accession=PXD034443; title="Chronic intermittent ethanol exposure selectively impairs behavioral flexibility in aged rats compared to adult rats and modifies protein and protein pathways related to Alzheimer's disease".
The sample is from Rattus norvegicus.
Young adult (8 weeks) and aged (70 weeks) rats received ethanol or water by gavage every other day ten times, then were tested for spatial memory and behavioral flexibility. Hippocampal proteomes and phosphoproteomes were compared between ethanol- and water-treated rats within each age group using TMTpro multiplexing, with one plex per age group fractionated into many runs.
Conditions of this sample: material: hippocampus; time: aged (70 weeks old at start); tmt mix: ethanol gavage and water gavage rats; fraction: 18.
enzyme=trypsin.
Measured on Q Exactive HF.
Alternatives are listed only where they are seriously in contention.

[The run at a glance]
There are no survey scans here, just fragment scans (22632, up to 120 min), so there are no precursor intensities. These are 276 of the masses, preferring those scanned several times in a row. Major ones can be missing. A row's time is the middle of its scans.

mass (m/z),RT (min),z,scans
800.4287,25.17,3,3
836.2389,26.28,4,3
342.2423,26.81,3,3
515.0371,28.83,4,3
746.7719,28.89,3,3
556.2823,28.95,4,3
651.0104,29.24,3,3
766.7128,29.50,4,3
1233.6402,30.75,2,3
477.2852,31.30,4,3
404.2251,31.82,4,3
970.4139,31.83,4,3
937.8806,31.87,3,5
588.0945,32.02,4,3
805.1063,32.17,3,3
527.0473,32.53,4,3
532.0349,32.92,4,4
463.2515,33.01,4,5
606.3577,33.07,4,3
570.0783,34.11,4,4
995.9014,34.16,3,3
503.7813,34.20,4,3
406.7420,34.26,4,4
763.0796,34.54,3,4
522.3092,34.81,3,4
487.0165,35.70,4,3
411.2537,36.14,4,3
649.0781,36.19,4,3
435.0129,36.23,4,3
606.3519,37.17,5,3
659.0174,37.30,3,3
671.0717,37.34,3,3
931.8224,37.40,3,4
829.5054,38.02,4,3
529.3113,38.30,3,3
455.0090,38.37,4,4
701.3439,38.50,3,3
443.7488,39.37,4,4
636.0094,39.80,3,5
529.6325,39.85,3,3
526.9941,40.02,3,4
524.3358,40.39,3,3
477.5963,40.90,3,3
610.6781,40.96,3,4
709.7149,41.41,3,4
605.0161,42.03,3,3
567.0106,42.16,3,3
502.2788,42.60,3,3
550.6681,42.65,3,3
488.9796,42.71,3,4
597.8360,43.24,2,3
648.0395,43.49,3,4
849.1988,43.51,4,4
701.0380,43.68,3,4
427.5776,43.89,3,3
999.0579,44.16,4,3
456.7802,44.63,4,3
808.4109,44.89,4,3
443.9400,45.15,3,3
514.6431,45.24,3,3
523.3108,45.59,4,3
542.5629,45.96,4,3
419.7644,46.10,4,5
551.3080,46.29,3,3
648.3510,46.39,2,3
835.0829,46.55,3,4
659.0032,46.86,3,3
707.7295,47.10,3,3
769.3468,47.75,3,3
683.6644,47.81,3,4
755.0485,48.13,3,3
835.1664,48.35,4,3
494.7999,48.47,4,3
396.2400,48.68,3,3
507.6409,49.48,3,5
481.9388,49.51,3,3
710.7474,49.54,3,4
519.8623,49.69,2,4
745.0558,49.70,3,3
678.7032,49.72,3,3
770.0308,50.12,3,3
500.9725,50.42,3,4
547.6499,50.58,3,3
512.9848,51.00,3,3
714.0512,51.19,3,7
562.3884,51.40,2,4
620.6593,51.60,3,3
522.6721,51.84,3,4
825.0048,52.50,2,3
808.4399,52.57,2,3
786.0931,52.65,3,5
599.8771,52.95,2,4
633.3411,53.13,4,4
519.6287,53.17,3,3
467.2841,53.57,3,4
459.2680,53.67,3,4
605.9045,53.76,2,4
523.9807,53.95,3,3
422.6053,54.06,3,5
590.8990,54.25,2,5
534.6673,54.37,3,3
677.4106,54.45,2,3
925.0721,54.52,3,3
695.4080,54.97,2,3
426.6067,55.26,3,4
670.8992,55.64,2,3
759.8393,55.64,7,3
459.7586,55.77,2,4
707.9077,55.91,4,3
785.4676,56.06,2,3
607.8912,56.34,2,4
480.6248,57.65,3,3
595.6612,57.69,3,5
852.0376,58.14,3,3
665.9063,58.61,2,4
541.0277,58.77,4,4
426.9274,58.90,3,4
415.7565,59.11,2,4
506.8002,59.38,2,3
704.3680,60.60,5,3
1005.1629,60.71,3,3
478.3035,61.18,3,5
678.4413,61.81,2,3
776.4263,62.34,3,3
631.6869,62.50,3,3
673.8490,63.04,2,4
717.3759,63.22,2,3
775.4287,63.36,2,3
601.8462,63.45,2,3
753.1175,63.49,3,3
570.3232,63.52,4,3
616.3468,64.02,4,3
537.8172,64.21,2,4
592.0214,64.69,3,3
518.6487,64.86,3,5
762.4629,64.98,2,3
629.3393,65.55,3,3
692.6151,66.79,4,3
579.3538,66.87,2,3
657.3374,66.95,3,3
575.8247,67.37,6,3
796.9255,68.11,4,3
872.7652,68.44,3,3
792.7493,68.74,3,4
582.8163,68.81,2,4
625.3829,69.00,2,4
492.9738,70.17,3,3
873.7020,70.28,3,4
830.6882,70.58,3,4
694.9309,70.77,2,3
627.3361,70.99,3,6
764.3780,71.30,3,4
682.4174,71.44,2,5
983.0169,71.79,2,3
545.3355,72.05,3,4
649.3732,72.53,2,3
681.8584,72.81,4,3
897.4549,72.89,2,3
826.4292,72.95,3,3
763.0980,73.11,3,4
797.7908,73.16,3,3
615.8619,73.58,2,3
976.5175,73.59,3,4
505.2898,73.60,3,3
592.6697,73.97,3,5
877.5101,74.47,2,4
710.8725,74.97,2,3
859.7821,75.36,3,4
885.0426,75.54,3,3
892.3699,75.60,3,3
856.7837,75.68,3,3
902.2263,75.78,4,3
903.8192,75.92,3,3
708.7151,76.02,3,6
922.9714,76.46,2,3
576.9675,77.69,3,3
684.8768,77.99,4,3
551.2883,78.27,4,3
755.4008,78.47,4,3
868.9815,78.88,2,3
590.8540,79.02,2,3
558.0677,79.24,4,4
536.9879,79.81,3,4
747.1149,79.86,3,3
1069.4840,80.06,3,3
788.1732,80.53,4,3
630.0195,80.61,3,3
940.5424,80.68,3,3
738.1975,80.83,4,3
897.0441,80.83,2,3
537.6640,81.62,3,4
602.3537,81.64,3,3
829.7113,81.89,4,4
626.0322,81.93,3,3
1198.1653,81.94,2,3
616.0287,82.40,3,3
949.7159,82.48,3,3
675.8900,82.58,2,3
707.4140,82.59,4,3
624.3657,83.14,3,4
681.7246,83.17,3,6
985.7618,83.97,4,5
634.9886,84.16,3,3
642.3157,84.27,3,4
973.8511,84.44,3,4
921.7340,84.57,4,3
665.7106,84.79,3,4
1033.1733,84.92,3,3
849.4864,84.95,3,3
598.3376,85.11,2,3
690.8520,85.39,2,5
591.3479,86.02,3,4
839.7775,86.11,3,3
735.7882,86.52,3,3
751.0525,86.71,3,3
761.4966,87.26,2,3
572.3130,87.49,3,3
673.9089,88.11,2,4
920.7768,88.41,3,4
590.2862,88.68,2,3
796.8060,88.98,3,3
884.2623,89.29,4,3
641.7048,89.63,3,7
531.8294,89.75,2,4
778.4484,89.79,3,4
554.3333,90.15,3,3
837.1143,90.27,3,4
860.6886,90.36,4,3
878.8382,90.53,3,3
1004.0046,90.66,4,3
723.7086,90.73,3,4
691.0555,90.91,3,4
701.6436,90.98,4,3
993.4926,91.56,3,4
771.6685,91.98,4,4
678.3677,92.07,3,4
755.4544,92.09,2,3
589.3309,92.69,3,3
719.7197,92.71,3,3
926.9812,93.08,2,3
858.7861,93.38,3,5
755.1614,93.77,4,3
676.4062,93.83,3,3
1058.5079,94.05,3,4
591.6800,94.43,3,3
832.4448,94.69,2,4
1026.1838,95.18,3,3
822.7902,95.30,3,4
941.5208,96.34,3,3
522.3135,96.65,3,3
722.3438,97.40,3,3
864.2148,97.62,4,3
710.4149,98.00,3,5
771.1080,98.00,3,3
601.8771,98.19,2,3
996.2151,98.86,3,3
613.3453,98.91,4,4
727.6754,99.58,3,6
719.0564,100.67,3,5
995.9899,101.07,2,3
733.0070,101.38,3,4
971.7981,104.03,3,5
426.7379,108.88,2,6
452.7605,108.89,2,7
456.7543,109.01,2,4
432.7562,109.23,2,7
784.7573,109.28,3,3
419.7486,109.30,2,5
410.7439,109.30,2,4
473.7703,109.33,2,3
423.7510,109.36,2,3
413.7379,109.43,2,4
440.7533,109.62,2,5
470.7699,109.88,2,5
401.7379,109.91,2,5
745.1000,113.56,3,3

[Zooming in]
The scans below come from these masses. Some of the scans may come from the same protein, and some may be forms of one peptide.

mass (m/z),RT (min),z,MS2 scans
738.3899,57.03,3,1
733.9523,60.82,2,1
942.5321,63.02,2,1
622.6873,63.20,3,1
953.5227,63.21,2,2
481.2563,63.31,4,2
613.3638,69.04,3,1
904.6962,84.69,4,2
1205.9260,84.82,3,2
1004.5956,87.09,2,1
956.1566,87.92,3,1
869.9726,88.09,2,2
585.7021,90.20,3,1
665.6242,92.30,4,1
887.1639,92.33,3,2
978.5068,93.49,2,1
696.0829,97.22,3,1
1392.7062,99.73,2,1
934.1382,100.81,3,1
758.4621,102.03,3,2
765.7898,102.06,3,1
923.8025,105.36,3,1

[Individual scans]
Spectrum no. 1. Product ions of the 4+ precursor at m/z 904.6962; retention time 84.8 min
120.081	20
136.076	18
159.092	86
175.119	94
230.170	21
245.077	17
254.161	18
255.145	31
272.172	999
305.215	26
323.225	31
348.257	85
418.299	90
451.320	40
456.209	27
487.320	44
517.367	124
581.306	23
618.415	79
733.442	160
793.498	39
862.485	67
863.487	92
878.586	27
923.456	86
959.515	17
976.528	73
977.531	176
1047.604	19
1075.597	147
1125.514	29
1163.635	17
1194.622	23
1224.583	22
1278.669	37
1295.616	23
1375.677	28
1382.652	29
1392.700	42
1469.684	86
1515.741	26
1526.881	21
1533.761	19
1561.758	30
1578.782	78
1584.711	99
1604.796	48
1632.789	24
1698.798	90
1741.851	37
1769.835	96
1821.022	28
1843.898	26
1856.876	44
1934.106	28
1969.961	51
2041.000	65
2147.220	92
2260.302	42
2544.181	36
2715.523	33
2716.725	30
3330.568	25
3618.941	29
Sequences that fit:
- (tmtpro)-LVTDENVSDNWAIDSSAVSDWNVGRPPDPR	probable
Fragment matches: 159.092 is immonium W, 175.119 is y1, 245.077 is internal-DE, 254.161 is y2-H2O, 255.145 is y2-NH3, 272.172 is y2, 305.215 is cleaved tag, 418.299 is b1, 517.367 is b2, 581.306 is y5, 618.415 is b3, 733.442 is b4, 862.485 is b5, 976.528 is b6, 1047.604 is a7, 1075.597 is b7

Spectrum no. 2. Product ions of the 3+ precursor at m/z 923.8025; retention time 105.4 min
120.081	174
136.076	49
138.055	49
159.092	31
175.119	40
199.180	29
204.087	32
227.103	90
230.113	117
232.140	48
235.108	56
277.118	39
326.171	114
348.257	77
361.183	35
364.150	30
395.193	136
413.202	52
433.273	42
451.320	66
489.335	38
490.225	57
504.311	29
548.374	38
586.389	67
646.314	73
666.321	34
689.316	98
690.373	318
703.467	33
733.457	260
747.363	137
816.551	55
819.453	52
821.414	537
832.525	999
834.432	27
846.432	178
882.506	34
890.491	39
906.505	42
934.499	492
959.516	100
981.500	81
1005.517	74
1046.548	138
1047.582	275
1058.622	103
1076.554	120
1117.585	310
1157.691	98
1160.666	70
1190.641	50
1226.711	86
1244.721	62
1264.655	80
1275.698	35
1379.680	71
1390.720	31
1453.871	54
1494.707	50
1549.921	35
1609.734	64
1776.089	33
Sequences that fit:
- (tmtpro)-QAADMILLDDN(deam)FASIVTGVEEGR	secure
Fragment matches: 120.081 is immonium F, 175.119 is y1, 232.140 is y2, 361.183 is y3, 433.273 is b1, 490.225 is y4, 504.311 is b2, 646.314 is y6, 690.373 is b4, 747.363 is y7, 821.414 is b5, 846.432 is y8, 906.505 is a6, 934.499 is b6, 959.516 is y9, 1046.548 is y10, 1047.582 is b7, 1117.585 is y11, 1160.666 is b8, 1264.655 is y12, 1275.698 is b9, 1379.680 is y13, 1390.720 is b10, 1494.707 is y14, 1609.734 is y15

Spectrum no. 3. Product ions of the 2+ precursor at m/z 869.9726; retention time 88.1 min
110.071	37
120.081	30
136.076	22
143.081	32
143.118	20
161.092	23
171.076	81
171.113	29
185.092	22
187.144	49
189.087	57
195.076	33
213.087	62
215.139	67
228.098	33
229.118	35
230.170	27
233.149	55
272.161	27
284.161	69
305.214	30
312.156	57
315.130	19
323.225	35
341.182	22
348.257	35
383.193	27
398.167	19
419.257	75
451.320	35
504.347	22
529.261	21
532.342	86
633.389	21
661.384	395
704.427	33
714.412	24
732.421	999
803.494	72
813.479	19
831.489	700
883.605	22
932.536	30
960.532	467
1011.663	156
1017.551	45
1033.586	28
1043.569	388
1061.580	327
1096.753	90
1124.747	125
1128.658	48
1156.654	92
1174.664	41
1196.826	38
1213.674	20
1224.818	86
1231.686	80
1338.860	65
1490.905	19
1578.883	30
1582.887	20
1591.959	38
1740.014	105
Sequences that fit:
- (tmtpro)-NLEAVETLGSTSTI	secure
Fragment matches: 143.118 is internal-AV-CO, 161.092 is internal-ST-CO, 171.076 is internal-ST-H2O, 171.113 is internal-AV, 189.087 is internal-ST, 215.139 is y2-H2O, 229.118 is internal-VE, 233.149 is y2, 272.161 is internal-TLG, 305.214 is cleaved tag, 419.257 is b1, 504.347 is a2, 532.342 is b2, 633.389 is a3, 661.384 is b3, 704.427 is a4, 714.412 is b4-H2O, 732.421 is b4, 803.494 is a5, 813.479 is b5-H2O, 831.489 is b5, 932.536 is a6, 960.532 is b6, 1033.586 is a7, 1043.569 is b7-H2O, 1061.580 is b7, 1156.654 is b8-H2O, 1174.664 is b8, 1213.674 is b9-H2O, 1231.686 is b9

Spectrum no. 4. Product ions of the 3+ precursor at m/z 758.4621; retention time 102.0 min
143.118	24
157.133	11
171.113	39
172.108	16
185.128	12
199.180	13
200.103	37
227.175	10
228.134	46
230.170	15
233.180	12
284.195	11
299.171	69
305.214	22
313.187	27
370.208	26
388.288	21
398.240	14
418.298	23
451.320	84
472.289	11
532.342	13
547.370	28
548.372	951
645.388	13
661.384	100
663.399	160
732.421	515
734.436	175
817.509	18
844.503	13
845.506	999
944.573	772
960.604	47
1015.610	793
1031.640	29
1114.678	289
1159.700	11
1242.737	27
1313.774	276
Sequences that fit:
- (tmtpro)-INEAIVAVQAIIADPK(tmtpro)	secure
Fragment matches: 143.118 is internal-VA-CO, 157.133 is internal-AI-CO, 171.113 is internal-VA, 172.108 is internal-QA-CO, 185.128 is internal-AI, 199.180 is internal-II-CO, 200.103 is internal-QA, 227.175 is internal-II, 228.134 is internal-VQ, 284.195 is internal-AIV, 299.171 is internal-AVQ, 305.214 is cleaved tag, 313.187 is internal-QAI, 370.208 is internal-AVQA, 398.240 is internal-VAVQ, 418.298 is b1, 451.320 is y1, 472.289 is y6-NH3++, 532.342 is b2, 548.372 is y2, 645.388 is y3-H2O, 661.384 is b3, 663.399 is y3, 732.421 is b4, 734.436 is y4, 817.509 is a5, 845.506 is b5, 944.573 is b6, 960.604 is y6, 1015.610 is b7, 1031.640 is y7, 1114.678 is b8, 1159.700 is y8, 1242.737 is b9, 1313.774 is b10

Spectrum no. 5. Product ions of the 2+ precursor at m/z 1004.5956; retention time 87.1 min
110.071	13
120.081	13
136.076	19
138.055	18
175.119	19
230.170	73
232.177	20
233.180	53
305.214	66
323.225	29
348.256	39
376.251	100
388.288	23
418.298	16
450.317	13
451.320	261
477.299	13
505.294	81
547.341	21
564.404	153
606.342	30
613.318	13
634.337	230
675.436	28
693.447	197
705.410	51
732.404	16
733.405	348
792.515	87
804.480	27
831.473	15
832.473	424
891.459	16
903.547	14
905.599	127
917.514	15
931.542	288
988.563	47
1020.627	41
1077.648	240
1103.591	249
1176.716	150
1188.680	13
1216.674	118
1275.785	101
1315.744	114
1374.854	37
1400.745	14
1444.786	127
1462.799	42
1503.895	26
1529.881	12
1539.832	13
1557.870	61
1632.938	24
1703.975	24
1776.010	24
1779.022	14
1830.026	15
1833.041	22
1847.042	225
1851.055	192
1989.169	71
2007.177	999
Sequences that fit:
- (tmtpro)-AEEVVVGDLVEIK(tmtpro)	secure
Fragment matches: 305.214 is cleaved tag, 348.256 is a1, 376.251 is b1, 451.320 is y1, 477.299 is a2, 505.294 is b2, 564.404 is y2, 606.342 is a3, 634.337 is b3, 675.436 is y3-H2O, 693.447 is y3, 705.410 is a4, 733.405 is b4, 792.515 is y4, 804.480 is a5, 832.473 is b5, 903.547 is a6, 905.599 is y5, 931.542 is b6, 988.563 is b7, 1020.627 is y6, 1077.648 is y7, 1103.591 is b8, 1176.716 is y8, 1188.680 is a9, 1216.674 is b9, 1275.785 is y9, 1315.744 is b10, 1374.854 is y10, 1444.786 is b11, 1503.895 is y11, 1529.881 is a12, 1557.870 is b12, 1632.938 is y12

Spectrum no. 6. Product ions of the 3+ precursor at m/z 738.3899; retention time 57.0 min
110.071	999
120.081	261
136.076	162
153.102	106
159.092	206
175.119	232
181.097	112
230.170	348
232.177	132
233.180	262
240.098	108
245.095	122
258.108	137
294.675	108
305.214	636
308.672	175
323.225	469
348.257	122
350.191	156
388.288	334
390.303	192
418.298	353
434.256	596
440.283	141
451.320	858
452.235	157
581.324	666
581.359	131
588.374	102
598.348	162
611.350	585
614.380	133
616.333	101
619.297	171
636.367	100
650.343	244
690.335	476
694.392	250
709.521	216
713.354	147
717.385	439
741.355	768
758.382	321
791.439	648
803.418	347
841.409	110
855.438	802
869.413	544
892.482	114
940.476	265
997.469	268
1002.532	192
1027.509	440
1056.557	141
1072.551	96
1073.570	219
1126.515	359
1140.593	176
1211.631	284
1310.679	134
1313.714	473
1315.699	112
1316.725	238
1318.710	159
Sequences that fit:
- (tmtpro)-SSHTWVALSHIAGLC(cam)NR	secure
Fragment matches: 110.071 is immonium H, 159.092 is immonium W, 175.119 is y1, 305.214 is cleaved tag, 308.672 is b3++, 350.191 is b4-H2O++, 452.235 is b5++, 616.333 is b3, 619.297 is y5, 690.335 is y6, 717.385 is b4, 803.418 is y7, 940.476 is y8, 1002.532 is b6, 1027.509 is y9, 1073.570 is b7, 1140.593 is y10, 1211.631 is y11

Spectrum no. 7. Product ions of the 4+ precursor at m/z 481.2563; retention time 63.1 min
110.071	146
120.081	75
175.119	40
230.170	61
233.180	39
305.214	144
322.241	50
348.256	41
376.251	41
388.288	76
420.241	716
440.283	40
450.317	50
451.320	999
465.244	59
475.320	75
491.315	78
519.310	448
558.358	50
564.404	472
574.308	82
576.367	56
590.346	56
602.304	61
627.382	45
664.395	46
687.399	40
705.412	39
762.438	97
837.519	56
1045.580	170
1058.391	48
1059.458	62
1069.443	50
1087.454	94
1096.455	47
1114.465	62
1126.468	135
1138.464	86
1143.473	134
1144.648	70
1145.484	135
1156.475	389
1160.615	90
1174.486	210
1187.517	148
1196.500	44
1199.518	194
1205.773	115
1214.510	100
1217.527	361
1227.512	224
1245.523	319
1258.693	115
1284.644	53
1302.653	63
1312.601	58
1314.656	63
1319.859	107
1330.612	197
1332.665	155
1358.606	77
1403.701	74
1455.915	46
Sequences that fit:
- (tmtpro)-DVAGDASESALLK(tmtpro) plus a calcium ion in place of two protons (+37.947 Da), site not determined	probable
Fragment matches: 305.214 is cleaved tag, 420.241 is b1, 451.320 is y1, 491.315 is a2, 519.310 is b2, 564.404 is y2, 590.346 is b3, 1059.458 is a8, 1069.443 is b8-H2O, 1087.454 is b8, 1156.475 is b9-H2O, 1174.486 is b9, 1217.527 is a10, 1227.512 is b10-H2O, 1245.523 is b10, 1314.656 is y10-H2O, 1330.612 is a11, 1332.665 is y10, 1358.606 is b11, 1403.701 is y11

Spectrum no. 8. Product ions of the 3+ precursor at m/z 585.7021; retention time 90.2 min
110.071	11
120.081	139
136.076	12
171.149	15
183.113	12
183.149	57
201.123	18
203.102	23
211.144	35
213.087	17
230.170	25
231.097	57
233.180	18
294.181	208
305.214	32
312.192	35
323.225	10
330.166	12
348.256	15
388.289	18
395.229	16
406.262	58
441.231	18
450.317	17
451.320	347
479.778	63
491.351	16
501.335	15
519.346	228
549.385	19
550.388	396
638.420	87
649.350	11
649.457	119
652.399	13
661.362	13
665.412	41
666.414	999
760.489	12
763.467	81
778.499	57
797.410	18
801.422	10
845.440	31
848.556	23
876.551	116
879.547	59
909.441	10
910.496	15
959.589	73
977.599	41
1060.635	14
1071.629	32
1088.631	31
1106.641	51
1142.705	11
Sequences that fit:
- (tmtpro)-TLFPLTEVVK(tmtpro)	secure
Fragment matches: 120.081 is immonium F, 183.149 is internal-PL-CO, 203.102 is internal-TE-CO, 211.144 is internal-PL, 213.087 is internal-TE-H2O, 231.097 is internal-TE, 294.181 is internal-PLT-H2O, 305.214 is cleaved tag, 312.192 is internal-PLT, 330.166 is internal-TEV, 406.262 is b1, 441.231 is internal-PLTE, 451.320 is y1, 491.351 is a2, 501.335 is b2-H2O, 519.346 is b2, 550.388 is y2, 638.420 is a3, 649.457 is y3, 666.414 is b3, 760.489 is y4-H2O, 763.467 is b4, 778.499 is y4, 848.556 is a5, 876.551 is b5, 879.547 is y5, 959.589 is b6-H2O, 977.599 is b6, 1088.631 is b7-H2O, 1106.641 is b7

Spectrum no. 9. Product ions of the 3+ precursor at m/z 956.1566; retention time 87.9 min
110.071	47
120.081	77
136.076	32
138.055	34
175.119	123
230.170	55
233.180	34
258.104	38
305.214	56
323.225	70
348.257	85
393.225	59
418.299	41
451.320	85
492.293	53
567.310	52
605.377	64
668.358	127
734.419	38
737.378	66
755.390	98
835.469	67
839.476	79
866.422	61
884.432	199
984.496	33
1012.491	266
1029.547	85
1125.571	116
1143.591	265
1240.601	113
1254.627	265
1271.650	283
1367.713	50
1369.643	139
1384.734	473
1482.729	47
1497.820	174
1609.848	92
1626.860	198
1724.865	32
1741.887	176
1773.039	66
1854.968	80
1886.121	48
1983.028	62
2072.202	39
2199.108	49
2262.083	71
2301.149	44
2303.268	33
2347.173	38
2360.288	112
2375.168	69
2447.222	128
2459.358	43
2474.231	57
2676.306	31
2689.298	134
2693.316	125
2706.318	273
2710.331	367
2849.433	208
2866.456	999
Sequences that fit:
- (tmtpro)-DFTSEQIDEILQNH(cam)TEIVFAR	probable
Fragment matches: 110.071 is immonium H, 120.081 is immonium F, 175.119 is y1, 305.214 is cleaved tag, 393.225 is y3, 492.293 is y4, 567.310 is b2, 605.377 is y5, 668.358 is b3, 734.419 is y6, 737.378 is b4-H2O, 755.390 is b4, 835.469 is y7, 866.422 is b5-H2O, 884.432 is b5, 984.496 is a6, 1012.491 is b6, 1029.547 is y8, 1125.571 is b7, 1143.591 is y9, 1240.601 is b8, 1254.627 is y10-NH3, 1271.650 is y10, 1367.713 is y11-NH3, 1369.643 is b9, 1384.734 is y11, 1482.729 is b10, 1497.820 is y12, 1609.848 is y13-NH3, 1626.860 is y13, 1724.865 is y14-NH3, 1741.887 is y14, 1854.968 is y15, 1983.028 is y16, 2199.108 is y18, 2262.083 is b16, 2347.173 is a17, 2375.168 is b17, 2447.222 is y20, 2474.231 is b18, 2866.456 is parent

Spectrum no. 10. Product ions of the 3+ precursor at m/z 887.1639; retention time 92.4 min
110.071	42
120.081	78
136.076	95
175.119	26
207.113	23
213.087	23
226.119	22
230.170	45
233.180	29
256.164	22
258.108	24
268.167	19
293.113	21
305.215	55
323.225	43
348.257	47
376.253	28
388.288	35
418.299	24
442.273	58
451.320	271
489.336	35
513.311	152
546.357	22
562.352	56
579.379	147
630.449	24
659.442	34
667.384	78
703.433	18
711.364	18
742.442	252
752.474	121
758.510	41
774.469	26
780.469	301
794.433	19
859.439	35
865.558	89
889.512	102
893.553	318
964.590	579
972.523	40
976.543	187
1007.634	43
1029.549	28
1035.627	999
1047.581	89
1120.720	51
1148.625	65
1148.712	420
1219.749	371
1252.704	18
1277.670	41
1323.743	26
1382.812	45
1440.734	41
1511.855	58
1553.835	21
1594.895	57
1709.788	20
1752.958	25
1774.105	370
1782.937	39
Sequences that fit:
- (tmtpro)-HAPGLIAALAYETASFYQK(tmtpro)	secure
Fragment matches: 110.071 is immonium H, 120.081 is immonium F, 136.076 is immonium Y, 226.119 is internal-APG, 256.164 is internal-IAA, 268.167 is internal-PGL, 293.113 is internal-YE, 305.215 is cleaved tag, 442.273 is b1, 451.320 is y1, 513.311 is b2, 562.352 is y2-NH3, 579.379 is y2, 667.384 is b4, 742.442 is y3, 752.474 is a5, 780.469 is b5, 865.558 is a6, 889.512 is y4, 893.553 is b6, 964.590 is b7, 976.543 is y5, 1007.634 is a8, 1035.627 is b8, 1047.581 is y6, 1120.720 is a9, 1148.625 is y7, 1148.712 is b9, 1219.749 is b10, 1277.670 is y8, 1382.812 is b11, 1440.734 is y9, 1511.855 is b12, 1594.895 is b13-H2O, 1752.958 is b15-H2O

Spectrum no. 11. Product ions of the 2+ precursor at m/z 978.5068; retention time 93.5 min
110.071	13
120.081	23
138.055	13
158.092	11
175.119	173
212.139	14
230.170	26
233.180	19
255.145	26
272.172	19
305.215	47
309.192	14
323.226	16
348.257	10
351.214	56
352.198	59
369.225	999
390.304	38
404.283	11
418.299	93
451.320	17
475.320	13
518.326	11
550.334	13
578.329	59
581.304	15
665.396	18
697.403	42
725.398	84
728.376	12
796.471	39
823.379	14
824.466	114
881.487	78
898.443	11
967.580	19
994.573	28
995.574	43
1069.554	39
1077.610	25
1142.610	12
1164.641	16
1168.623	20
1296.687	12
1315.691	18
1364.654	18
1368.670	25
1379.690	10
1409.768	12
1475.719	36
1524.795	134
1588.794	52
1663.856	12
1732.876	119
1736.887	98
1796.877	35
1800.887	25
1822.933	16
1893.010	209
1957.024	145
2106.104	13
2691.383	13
Sequences that fit:
- (tmtpro)-LC(cam)FVGLM(ox)SMIDPPR	probable
Fragment matches: 120.081 is immonium F, 158.092 is y1-NH3, 175.119 is y1, 255.145 is y2-NH3, 272.172 is y2, 305.215 is cleaved tag, 351.214 is y3-H2O, 352.198 is y3-NH3, 369.225 is y3, 390.304 is a1, 418.299 is b1, 550.334 is a2, 578.329 is b2, 697.403 is a3, 725.398 is b3, 728.376 is y6, 796.471 is a4, 824.466 is b4, 881.487 is b5, 898.443 is y8-CH4SO, 994.573 is b6, 1077.610 is b7-CH4SO, 1164.641 is b8-CH4SO

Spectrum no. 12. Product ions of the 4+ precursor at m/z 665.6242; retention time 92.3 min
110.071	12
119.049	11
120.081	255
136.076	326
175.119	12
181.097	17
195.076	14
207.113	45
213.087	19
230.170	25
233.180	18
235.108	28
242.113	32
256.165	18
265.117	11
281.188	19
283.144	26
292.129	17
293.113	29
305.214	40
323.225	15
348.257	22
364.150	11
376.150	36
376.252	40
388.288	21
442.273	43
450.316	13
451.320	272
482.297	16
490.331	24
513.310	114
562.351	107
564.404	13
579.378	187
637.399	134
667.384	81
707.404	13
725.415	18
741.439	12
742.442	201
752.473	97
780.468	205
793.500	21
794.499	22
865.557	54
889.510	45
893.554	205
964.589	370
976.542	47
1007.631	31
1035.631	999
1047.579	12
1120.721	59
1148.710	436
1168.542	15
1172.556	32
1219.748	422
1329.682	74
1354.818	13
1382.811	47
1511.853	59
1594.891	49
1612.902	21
The same neutral mass as scan 10, at another charge and at about the same time. Shared peaks include that scan's b11, b12, y1, y2, y3, y4, y5 and y6.
Sequences that fit:
- (tmtpro)-HAPGLIAALAYETASFYQK(tmtpro)	secure
Fragment matches: 110.071 is immonium H, 120.081 is immonium F, 136.076 is immonium Y, 207.113 is internal-AY-CO, 235.108 is internal-AY, 256.165 is internal-IAA, 265.117 is internal-YE-CO, 292.129 is internal-YQ, 293.113 is internal-YE, 305.214 is cleaved tag, 364.150 is internal-AYE, 442.273 is b1, 451.320 is y1, 513.310 is b2, 562.351 is y2-NH3, 579.378 is y2, 667.384 is b4, 725.415 is y3-NH3, 742.442 is y3, 752.473 is a5, 780.468 is b5, 865.557 is a6, 889.510 is y4, 893.554 is b6, 964.589 is b7, 976.542 is y5, 1007.631 is a8, 1035.631 is b8, 1047.579 is y6, 1120.721 is a9, 1148.710 is b9, 1219.748 is b10, 1354.818 is a11, 1382.811 is b11, 1511.853 is b12, 1594.891 is b13-H2O, 1612.902 is b13

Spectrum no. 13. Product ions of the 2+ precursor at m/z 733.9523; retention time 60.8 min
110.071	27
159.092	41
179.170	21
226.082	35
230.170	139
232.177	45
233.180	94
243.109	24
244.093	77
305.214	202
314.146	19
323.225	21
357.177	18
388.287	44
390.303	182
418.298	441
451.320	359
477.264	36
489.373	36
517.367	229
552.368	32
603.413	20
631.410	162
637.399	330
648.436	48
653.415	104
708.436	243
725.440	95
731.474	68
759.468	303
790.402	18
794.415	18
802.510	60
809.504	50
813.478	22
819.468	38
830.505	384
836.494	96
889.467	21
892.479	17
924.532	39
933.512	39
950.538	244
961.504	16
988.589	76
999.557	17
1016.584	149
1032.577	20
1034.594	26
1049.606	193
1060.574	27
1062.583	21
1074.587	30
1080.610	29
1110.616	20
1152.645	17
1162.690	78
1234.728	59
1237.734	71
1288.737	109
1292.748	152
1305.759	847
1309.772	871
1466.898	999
Sequences that fit:
- (tmtpro)-LVNQAWK(tmtpro)	secure
Fragment matches: 159.092 is immonium W, 243.109 is internal-NQ, 305.214 is cleaved tag, 314.146 is internal-NQA, 390.303 is a1, 418.298 is b1, 451.320 is y1, 489.373 is a2, 517.367 is b2, 603.413 is a3, 631.410 is b3, 637.399 is y2, 708.436 is y3, 725.440 is parent-NH3++, 731.474 is a4, 759.468 is b4, 802.510 is a5, 813.478 is b5-NH3, 819.468 is y4-NH3, 830.505 is b5, 836.494 is y4, 933.512 is y5-NH3, 950.538 is y5, 988.589 is a6, 999.557 is b6-NH3, 1016.584 is b6, 1032.577 is y6-NH3, 1049.606 is y6, 1466.898 is parent

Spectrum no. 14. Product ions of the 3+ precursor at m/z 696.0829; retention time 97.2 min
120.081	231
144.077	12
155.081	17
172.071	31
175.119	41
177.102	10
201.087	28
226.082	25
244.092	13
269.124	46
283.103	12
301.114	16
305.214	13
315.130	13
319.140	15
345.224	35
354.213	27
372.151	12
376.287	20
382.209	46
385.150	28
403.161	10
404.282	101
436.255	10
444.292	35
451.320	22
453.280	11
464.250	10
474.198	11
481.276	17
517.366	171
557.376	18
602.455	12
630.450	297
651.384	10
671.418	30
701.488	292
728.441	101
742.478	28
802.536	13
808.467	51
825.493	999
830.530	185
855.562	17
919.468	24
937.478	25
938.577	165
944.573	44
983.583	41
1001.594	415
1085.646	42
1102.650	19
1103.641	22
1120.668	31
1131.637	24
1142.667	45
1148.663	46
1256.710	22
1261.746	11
Sequences that fit:
- (tmtpro)-VILAENGFLPGNLVGIR	secure
Fragment matches: 120.081 is immonium F, 144.077 is internal-NG-CO, 155.081 is internal-PG, 172.071 is internal-NG, 175.119 is y1, 201.087 is internal-AE, 226.082 is internal-EN-H2O, 244.092 is internal-EN, 269.124 is internal-PGN, 283.103 is internal-ENG-H2O, 301.114 is internal-ENG, 305.214 is cleaved tag, 315.130 is internal-AEN, 319.140 is internal-NGF, 345.224 is y3, 372.151 is internal-AENG, 376.287 is a1, 382.209 is internal-LPGN, 404.282 is b1, 444.292 is y4, 481.276 is internal-PGNLV, 517.366 is b2, 557.376 is y5, 602.455 is a3, 630.450 is b3, 671.418 is y6, 701.488 is b4, 728.441 is y7, 802.536 is a5, 808.467 is y8-NH3, 825.493 is y8, 830.530 is b5, 938.577 is y9, 944.573 is b6, 983.583 is b7-H2O, 1001.594 is b7, 1085.646 is y10, 1120.668 is a8, 1131.637 is b8-NH3, 1142.667 is y11, 1148.663 is b8, 1256.710 is y12, 1261.746 is b9

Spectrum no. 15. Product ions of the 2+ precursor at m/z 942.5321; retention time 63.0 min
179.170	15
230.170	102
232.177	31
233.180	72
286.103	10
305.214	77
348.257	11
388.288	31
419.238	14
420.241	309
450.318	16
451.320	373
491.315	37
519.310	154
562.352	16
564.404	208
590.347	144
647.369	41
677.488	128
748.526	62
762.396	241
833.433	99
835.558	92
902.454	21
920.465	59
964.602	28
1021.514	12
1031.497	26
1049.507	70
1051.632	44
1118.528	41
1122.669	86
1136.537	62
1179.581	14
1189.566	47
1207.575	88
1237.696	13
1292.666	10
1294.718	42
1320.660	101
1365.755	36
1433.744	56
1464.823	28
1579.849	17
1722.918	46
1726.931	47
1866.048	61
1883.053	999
Against scan 7, the neutral mass is about 37.95 Da lighter. Shared peaks include that scan's b1, b2, b3, y1 and y2. Shifted by that mass: scan 7's b8 to 1049.507, b9 to 1136.537, b10 to 1207.575, b11 to 1320.660, y10 to 1294.718.
Sequences that fit:
- (tmtpro)-DVAGDASESALLK(tmtpro)	secure
Fragment matches: 305.214 is cleaved tag, 420.241 is b1, 451.320 is y1, 491.315 is a2, 519.310 is b2, 562.352 is a3, 564.404 is y2, 590.347 is b3, 647.369 is b4, 677.488 is y3, 748.526 is y4, 762.396 is b5, 833.433 is b6, 835.558 is y5, 902.454 is b7-H2O, 920.465 is b7, 964.602 is y6, 1021.514 is a8, 1031.497 is b8-H2O, 1049.507 is b8, 1051.632 is y7, 1118.528 is b9-H2O, 1122.669 is y8, 1136.537 is b9, 1179.581 is a10, 1189.566 is b10-H2O, 1207.575 is b10, 1237.696 is y9, 1292.666 is a11, 1294.718 is y10, 1320.660 is b11, 1365.755 is y11, 1433.744 is b12, 1464.823 is y12

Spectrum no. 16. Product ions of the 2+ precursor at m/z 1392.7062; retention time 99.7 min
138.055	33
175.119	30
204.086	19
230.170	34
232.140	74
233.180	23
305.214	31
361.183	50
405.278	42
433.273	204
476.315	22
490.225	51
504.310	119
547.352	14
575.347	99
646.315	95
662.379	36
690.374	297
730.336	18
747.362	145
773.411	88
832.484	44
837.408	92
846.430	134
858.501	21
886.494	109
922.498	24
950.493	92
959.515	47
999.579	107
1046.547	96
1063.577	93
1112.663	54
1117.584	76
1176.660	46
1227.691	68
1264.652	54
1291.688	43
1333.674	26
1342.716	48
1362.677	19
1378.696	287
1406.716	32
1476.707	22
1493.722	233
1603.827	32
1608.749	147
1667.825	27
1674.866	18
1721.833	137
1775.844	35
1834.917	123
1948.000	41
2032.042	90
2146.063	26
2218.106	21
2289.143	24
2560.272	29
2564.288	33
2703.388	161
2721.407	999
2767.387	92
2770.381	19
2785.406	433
Relative to scan 2, this peptide measures about 15.01 Da heavier. Shared peaks include scan 2's y4, y6, y7, y8, y9, y10, y11 and y12.
Sequences that fit:
- (tmtpro)-QAADM(ox)ILLDDNFASIVTGVEEGR	secure
Fragment matches: 175.119 is y1, 232.140 is y2, 305.214 is cleaved tag, 361.183 is y3, 405.278 is a1, 433.273 is b1, 476.315 is a2, 490.225 is y4, 504.310 is b2, 547.352 is a3, 575.347 is b3, 646.315 is y6, 662.379 is a4, 690.374 is b4, 730.336 is y7-NH3, 747.362 is y7, 773.411 is b5-CH4SO, 837.408 is b5, 846.430 is y8, 886.494 is b6-CH4SO, 922.498 is a6, 950.493 is b6, 959.515 is y9, 999.579 is b7-CH4SO, 1046.547 is y10, 1063.577 is b7, 1112.663 is b8-CH4SO, 1117.584 is y11, 1176.660 is b8, 1227.691 is b9-CH4SO, 1264.652 is y12, 1291.688 is b9, 1342.716 is b10-CH4SO, 1378.696 is y13, 1406.716 is b10, 1476.707 is y14-NH3, 1493.722 is y14, 1603.827 is b12-CH4SO, 1608.749 is y15, 1667.825 is b12, 1674.866 is b13-CH4SO, 1721.833 is y16, 1834.917 is y17, 1948.000 is y18, 2146.063 is y20-CH4SO

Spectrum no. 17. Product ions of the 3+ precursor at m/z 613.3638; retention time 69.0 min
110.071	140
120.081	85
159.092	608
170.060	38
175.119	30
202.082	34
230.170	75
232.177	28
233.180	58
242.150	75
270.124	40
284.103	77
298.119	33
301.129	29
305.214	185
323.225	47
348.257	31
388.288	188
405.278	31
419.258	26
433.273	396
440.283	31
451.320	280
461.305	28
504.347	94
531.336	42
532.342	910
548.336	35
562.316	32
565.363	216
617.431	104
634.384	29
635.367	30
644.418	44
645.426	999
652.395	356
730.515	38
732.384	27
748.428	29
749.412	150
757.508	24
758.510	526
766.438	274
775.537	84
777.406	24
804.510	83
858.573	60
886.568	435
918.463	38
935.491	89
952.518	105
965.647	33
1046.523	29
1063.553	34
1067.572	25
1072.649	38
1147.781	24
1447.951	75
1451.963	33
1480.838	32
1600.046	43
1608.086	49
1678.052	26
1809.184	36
Sequences that fit:
- (tmtpro)-QVILQWNSNK(tmtpro)	secure
Fragment matches: 159.092 is immonium W, 202.082 is internal-NS, 242.150 is internal-LQ, 301.129 is internal-WN, 305.214 is cleaved tag, 405.278 is a1, 433.273 is b1, 451.320 is y1, 504.347 is a2, 532.342 is b2, 548.336 is y2-NH3, 565.363 is y2, 617.431 is a3, 634.384 is y3-H2O, 635.367 is y3-NH3, 645.426 is b3, 652.395 is y3, 730.515 is a4, 748.428 is y4-H2O, 749.412 is y4-NH3, 758.510 is b4, 766.438 is y4, 858.573 is a5, 886.568 is b5, 935.491 is y5-NH3, 952.518 is y5, 1063.553 is y6-NH3, 1072.649 is b6

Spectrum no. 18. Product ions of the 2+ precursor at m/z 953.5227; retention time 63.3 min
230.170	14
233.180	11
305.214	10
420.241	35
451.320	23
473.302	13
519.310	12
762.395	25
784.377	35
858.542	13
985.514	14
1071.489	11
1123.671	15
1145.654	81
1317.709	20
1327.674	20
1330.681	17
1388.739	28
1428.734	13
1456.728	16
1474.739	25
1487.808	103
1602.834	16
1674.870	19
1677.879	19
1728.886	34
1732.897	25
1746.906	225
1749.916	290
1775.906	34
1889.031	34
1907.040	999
Sequences that fit:
- (tmtpro)-DVAGDASESALLK(tmtpro) with a sodium ion in place of a proton (+21.982 Da) (unlocalised)	uncertain
Fragment matches: 305.214 is cleaved tag, 420.241 is b1, 451.320 is y1, 519.310 is b2, 784.377 is b5, 1071.489 is b8

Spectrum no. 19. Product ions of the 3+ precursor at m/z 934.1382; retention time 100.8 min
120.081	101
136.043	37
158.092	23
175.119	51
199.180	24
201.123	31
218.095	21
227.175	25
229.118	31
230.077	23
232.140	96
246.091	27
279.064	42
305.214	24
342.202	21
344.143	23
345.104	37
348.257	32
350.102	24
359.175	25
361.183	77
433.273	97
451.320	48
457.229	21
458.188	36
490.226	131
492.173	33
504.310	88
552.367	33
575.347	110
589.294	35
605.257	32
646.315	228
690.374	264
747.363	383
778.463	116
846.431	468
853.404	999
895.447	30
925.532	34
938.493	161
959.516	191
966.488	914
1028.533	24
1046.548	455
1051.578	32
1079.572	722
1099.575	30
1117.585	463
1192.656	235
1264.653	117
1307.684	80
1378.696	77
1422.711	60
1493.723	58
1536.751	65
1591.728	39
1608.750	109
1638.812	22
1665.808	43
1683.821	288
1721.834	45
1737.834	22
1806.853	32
Relative to scan 16, this peptide measures about 15.99 Da heavier. Recurring here: scan 16's y9, y10, y11, y12, y13, y14, y15 and y16. Shifted by that mass: that scan's b5 to 853.404, b6 to 966.488, b7 to 1079.572, b8 to 1192.656, b9 to 1307.684.
Sequences that fit:
- (tmtpro)-QAADM(diox)ILLDDNFASIVTGVEEGR	probable
Fragment matches: 120.081 is immonium F, 158.092 is y1-NH3, 175.119 is y1, 199.180 is internal-IL-CO, 201.123 is internal-SI, 227.175 is internal-IL, 229.118 is internal-LD, 230.077 is internal-DN, 232.140 is y2, 279.064 is internal-DM(diox), 305.214 is cleaved tag, 342.202 is internal-LLD, 344.143 is internal-LDD, 345.104 is internal-DDN, 350.102 is internal-ADM(diox), 361.183 is y3, 433.273 is b1, 457.229 is internal-LLDD, 458.188 is internal-LDDN, 490.226 is y4, 492.173 is internal-DDNF, 504.310 is b2, 575.347 is b3, 589.294 is y5, 646.315 is y6, 690.374 is b4, 747.363 is y7, 846.431 is y8, 853.404 is b5, 938.493 is a6, 959.516 is y9, 966.488 is b6, 1028.533 is y10-H2O, 1046.548 is y10, 1051.578 is a7, 1079.572 is b7, 1099.575 is y11-H2O, 1117.585 is y11, 1192.656 is b8, 1264.653 is y12, 1307.684 is b9, 1378.696 is y13, 1422.711 is b10, 1493.723 is y14, 1536.751 is b11, 1591.728 is y15-NH3, 1608.750 is y15, 1665.808 is b12-H2O, 1683.821 is b12, 1721.834 is y16, 1737.834 is b13-NH3

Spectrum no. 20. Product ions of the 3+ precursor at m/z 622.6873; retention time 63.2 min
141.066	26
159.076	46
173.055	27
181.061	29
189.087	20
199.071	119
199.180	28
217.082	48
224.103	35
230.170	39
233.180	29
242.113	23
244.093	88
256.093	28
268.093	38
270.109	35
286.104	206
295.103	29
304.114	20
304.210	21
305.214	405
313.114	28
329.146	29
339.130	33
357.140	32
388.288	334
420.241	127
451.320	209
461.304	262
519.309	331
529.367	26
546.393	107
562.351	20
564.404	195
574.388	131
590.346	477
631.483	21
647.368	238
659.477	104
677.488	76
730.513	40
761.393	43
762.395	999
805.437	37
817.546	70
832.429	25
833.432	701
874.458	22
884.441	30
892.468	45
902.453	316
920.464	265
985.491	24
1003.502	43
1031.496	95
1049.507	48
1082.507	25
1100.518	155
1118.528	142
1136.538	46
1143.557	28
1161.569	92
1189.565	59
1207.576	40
Sequences that fit: unidentified

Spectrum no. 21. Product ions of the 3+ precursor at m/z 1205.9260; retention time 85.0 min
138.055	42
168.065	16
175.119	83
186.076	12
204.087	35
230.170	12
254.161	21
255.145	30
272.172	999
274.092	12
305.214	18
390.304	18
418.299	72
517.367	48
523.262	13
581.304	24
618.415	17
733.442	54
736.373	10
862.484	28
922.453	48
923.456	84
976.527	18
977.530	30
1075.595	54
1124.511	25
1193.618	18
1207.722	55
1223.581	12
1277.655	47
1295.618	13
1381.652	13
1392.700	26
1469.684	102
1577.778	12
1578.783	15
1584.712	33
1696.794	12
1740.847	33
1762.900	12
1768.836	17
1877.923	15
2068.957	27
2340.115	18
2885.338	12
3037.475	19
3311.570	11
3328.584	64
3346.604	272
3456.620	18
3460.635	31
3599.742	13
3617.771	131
The same neutral mass as scan 1, in a different charge state and at about the same time. Shared peaks include that scan's b3, b4, b5, b6, b7, y1, y2 and y5.
Sequences that fit:
- (tmtpro)-LVTDENVSDNWAIDSSAVSDWNVGRPPDPR	probable
Fragment matches: 175.119 is y1, 254.161 is y2-H2O, 255.145 is y2-NH3, 272.172 is y2, 305.214 is cleaved tag, 390.304 is a1, 418.299 is b1, 517.367 is b2, 581.304 is y5, 618.415 is b3, 733.442 is b4, 862.484 is b5, 976.527 is b6, 1075.595 is b7, 1193.618 is y10, 1277.655 is b9, 1577.778 is b11, 1578.783 is b11 isotope

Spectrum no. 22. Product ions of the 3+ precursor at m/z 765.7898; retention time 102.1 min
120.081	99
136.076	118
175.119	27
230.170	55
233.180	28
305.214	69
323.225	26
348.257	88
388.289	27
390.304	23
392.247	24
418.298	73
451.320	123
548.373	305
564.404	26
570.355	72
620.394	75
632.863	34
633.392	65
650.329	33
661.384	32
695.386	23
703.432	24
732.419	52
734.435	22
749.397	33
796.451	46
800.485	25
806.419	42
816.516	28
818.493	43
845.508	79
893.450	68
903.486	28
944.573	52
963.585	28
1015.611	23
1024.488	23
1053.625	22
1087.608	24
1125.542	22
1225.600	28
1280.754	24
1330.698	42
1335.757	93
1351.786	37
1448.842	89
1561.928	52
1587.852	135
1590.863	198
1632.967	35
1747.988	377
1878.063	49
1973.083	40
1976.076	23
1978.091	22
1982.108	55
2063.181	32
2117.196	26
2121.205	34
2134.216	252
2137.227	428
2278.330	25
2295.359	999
Sequences that fit: no reliable match

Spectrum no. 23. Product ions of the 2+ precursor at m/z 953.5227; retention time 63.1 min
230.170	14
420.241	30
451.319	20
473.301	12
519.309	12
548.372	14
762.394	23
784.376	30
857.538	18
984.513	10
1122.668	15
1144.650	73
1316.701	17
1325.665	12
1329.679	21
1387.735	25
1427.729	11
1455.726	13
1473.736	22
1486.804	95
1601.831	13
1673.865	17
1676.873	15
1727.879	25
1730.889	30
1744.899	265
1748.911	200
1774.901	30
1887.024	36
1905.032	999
Sequences that fit:
- (tmtpro)-DVAGDASESALLK(tmtpro) and a sodium ion in place of a proton (+21.982 Da), position not fixed by the fragments	uncertain
Fragment matches: 420.241 is b1, 451.319 is y1, 519.309 is b2, 762.394 is b5, 1144.650 is y8, 1316.701 is y10, 1387.735 is y11, 1427.729 is a12, 1455.726 is b12, 1486.804 is y12

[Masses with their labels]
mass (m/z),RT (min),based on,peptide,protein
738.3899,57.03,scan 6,(tmtpro)-SSHTWVALSHIAGLC(cam)NR,Atp1a3
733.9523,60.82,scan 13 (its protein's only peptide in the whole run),(tmtpro)-LVNQAWK(tmtpro),Tfam (rests on one peptide)
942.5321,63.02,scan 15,(tmtpro)-DVAGDASESALLK(tmtpro),Atp1a3
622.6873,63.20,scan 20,unlabelled,-
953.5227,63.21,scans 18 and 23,"(tmtpro)-DVAGDASESALLK(tmtpro) and a sodium ion in place of a proton (+21.982 Da), position not fixed by the fragments (only a guess)","Atp1a3, if the peptide is right"
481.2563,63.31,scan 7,(tmtpro)-DVAGDASESALLK(tmtpro) + a calcium ion in place of two protons (+37.947 Da) (site open),Atp1a3
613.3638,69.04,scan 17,(tmtpro)-QVILQWNSNK(tmtpro),Itgb8
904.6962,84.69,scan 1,(tmtpro)-LVTDENVSDNWAIDSSAVSDWNVGRPPDPR,a variant or close relative of Acp1
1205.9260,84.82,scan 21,(tmtpro)-LVTDENVSDNWAIDSSAVSDWNVGRPPDPR,a variant or close relative of Acp1
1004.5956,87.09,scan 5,(tmtpro)-AEEVVVGDLVEIK(tmtpro),Atp1a3
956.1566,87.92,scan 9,(tmtpro)-DFTSEQIDEILQNH(cam)TEIVFAR,Atp1a3
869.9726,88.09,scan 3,(tmtpro)-NLEAVETLGSTSTI,Atp1a3 (or a close relative)
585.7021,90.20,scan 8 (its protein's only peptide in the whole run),(tmtpro)-TLFPLTEVVK(tmtpro),Xrcc5 (rests on one peptide)
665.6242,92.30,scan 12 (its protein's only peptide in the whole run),(tmtpro)-HAPGLIAALAYETASFYQK(tmtpro),Brox (rests on one peptide)
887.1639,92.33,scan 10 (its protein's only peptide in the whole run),(tmtpro)-HAPGLIAALAYETASFYQK(tmtpro),Brox (rests on one peptide)
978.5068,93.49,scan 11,(tmtpro)-LC(cam)FVGLM(ox)SMIDPPR,Atp1a3 (or a close relative)
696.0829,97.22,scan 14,(tmtpro)-VILAENGFLPGNLVGIR,Atp1a3
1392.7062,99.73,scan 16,(tmtpro)-QAADM(ox)ILLDDNFASIVTGVEEGR,Atp1a3 (or a close relative)
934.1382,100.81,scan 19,(tmtpro)-QAADM(diox)ILLDDNFASIVTGVEEGR,Atp1a3 (or a close relative)
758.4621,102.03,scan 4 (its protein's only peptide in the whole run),(tmtpro)-INEAIVAVQAIIADPK(tmtpro),Rtraf (rests on one peptide)
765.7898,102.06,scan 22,unlabelled,-
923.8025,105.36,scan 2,(tmtpro)-QAADMILLDDN(deam)FASIVTGVEEGR,Atp1a3 (or a close relative)

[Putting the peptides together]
- Scans 2, 3, 5, 6, 7, 9, 11, 14, 15, 16 and 19: 8 peptides of Sodium/potassium-transporting ATPase subunit alpha-3 (Atp1a3, P06687). These scans cover residues 172-184, 350-363, 404-420, 436-448, 573-586, 662-682, 734-756 and 861-877 of its 1013 residues. 3 of the peptides could also come from a close relative. Scans 18 and 23 may belong here too.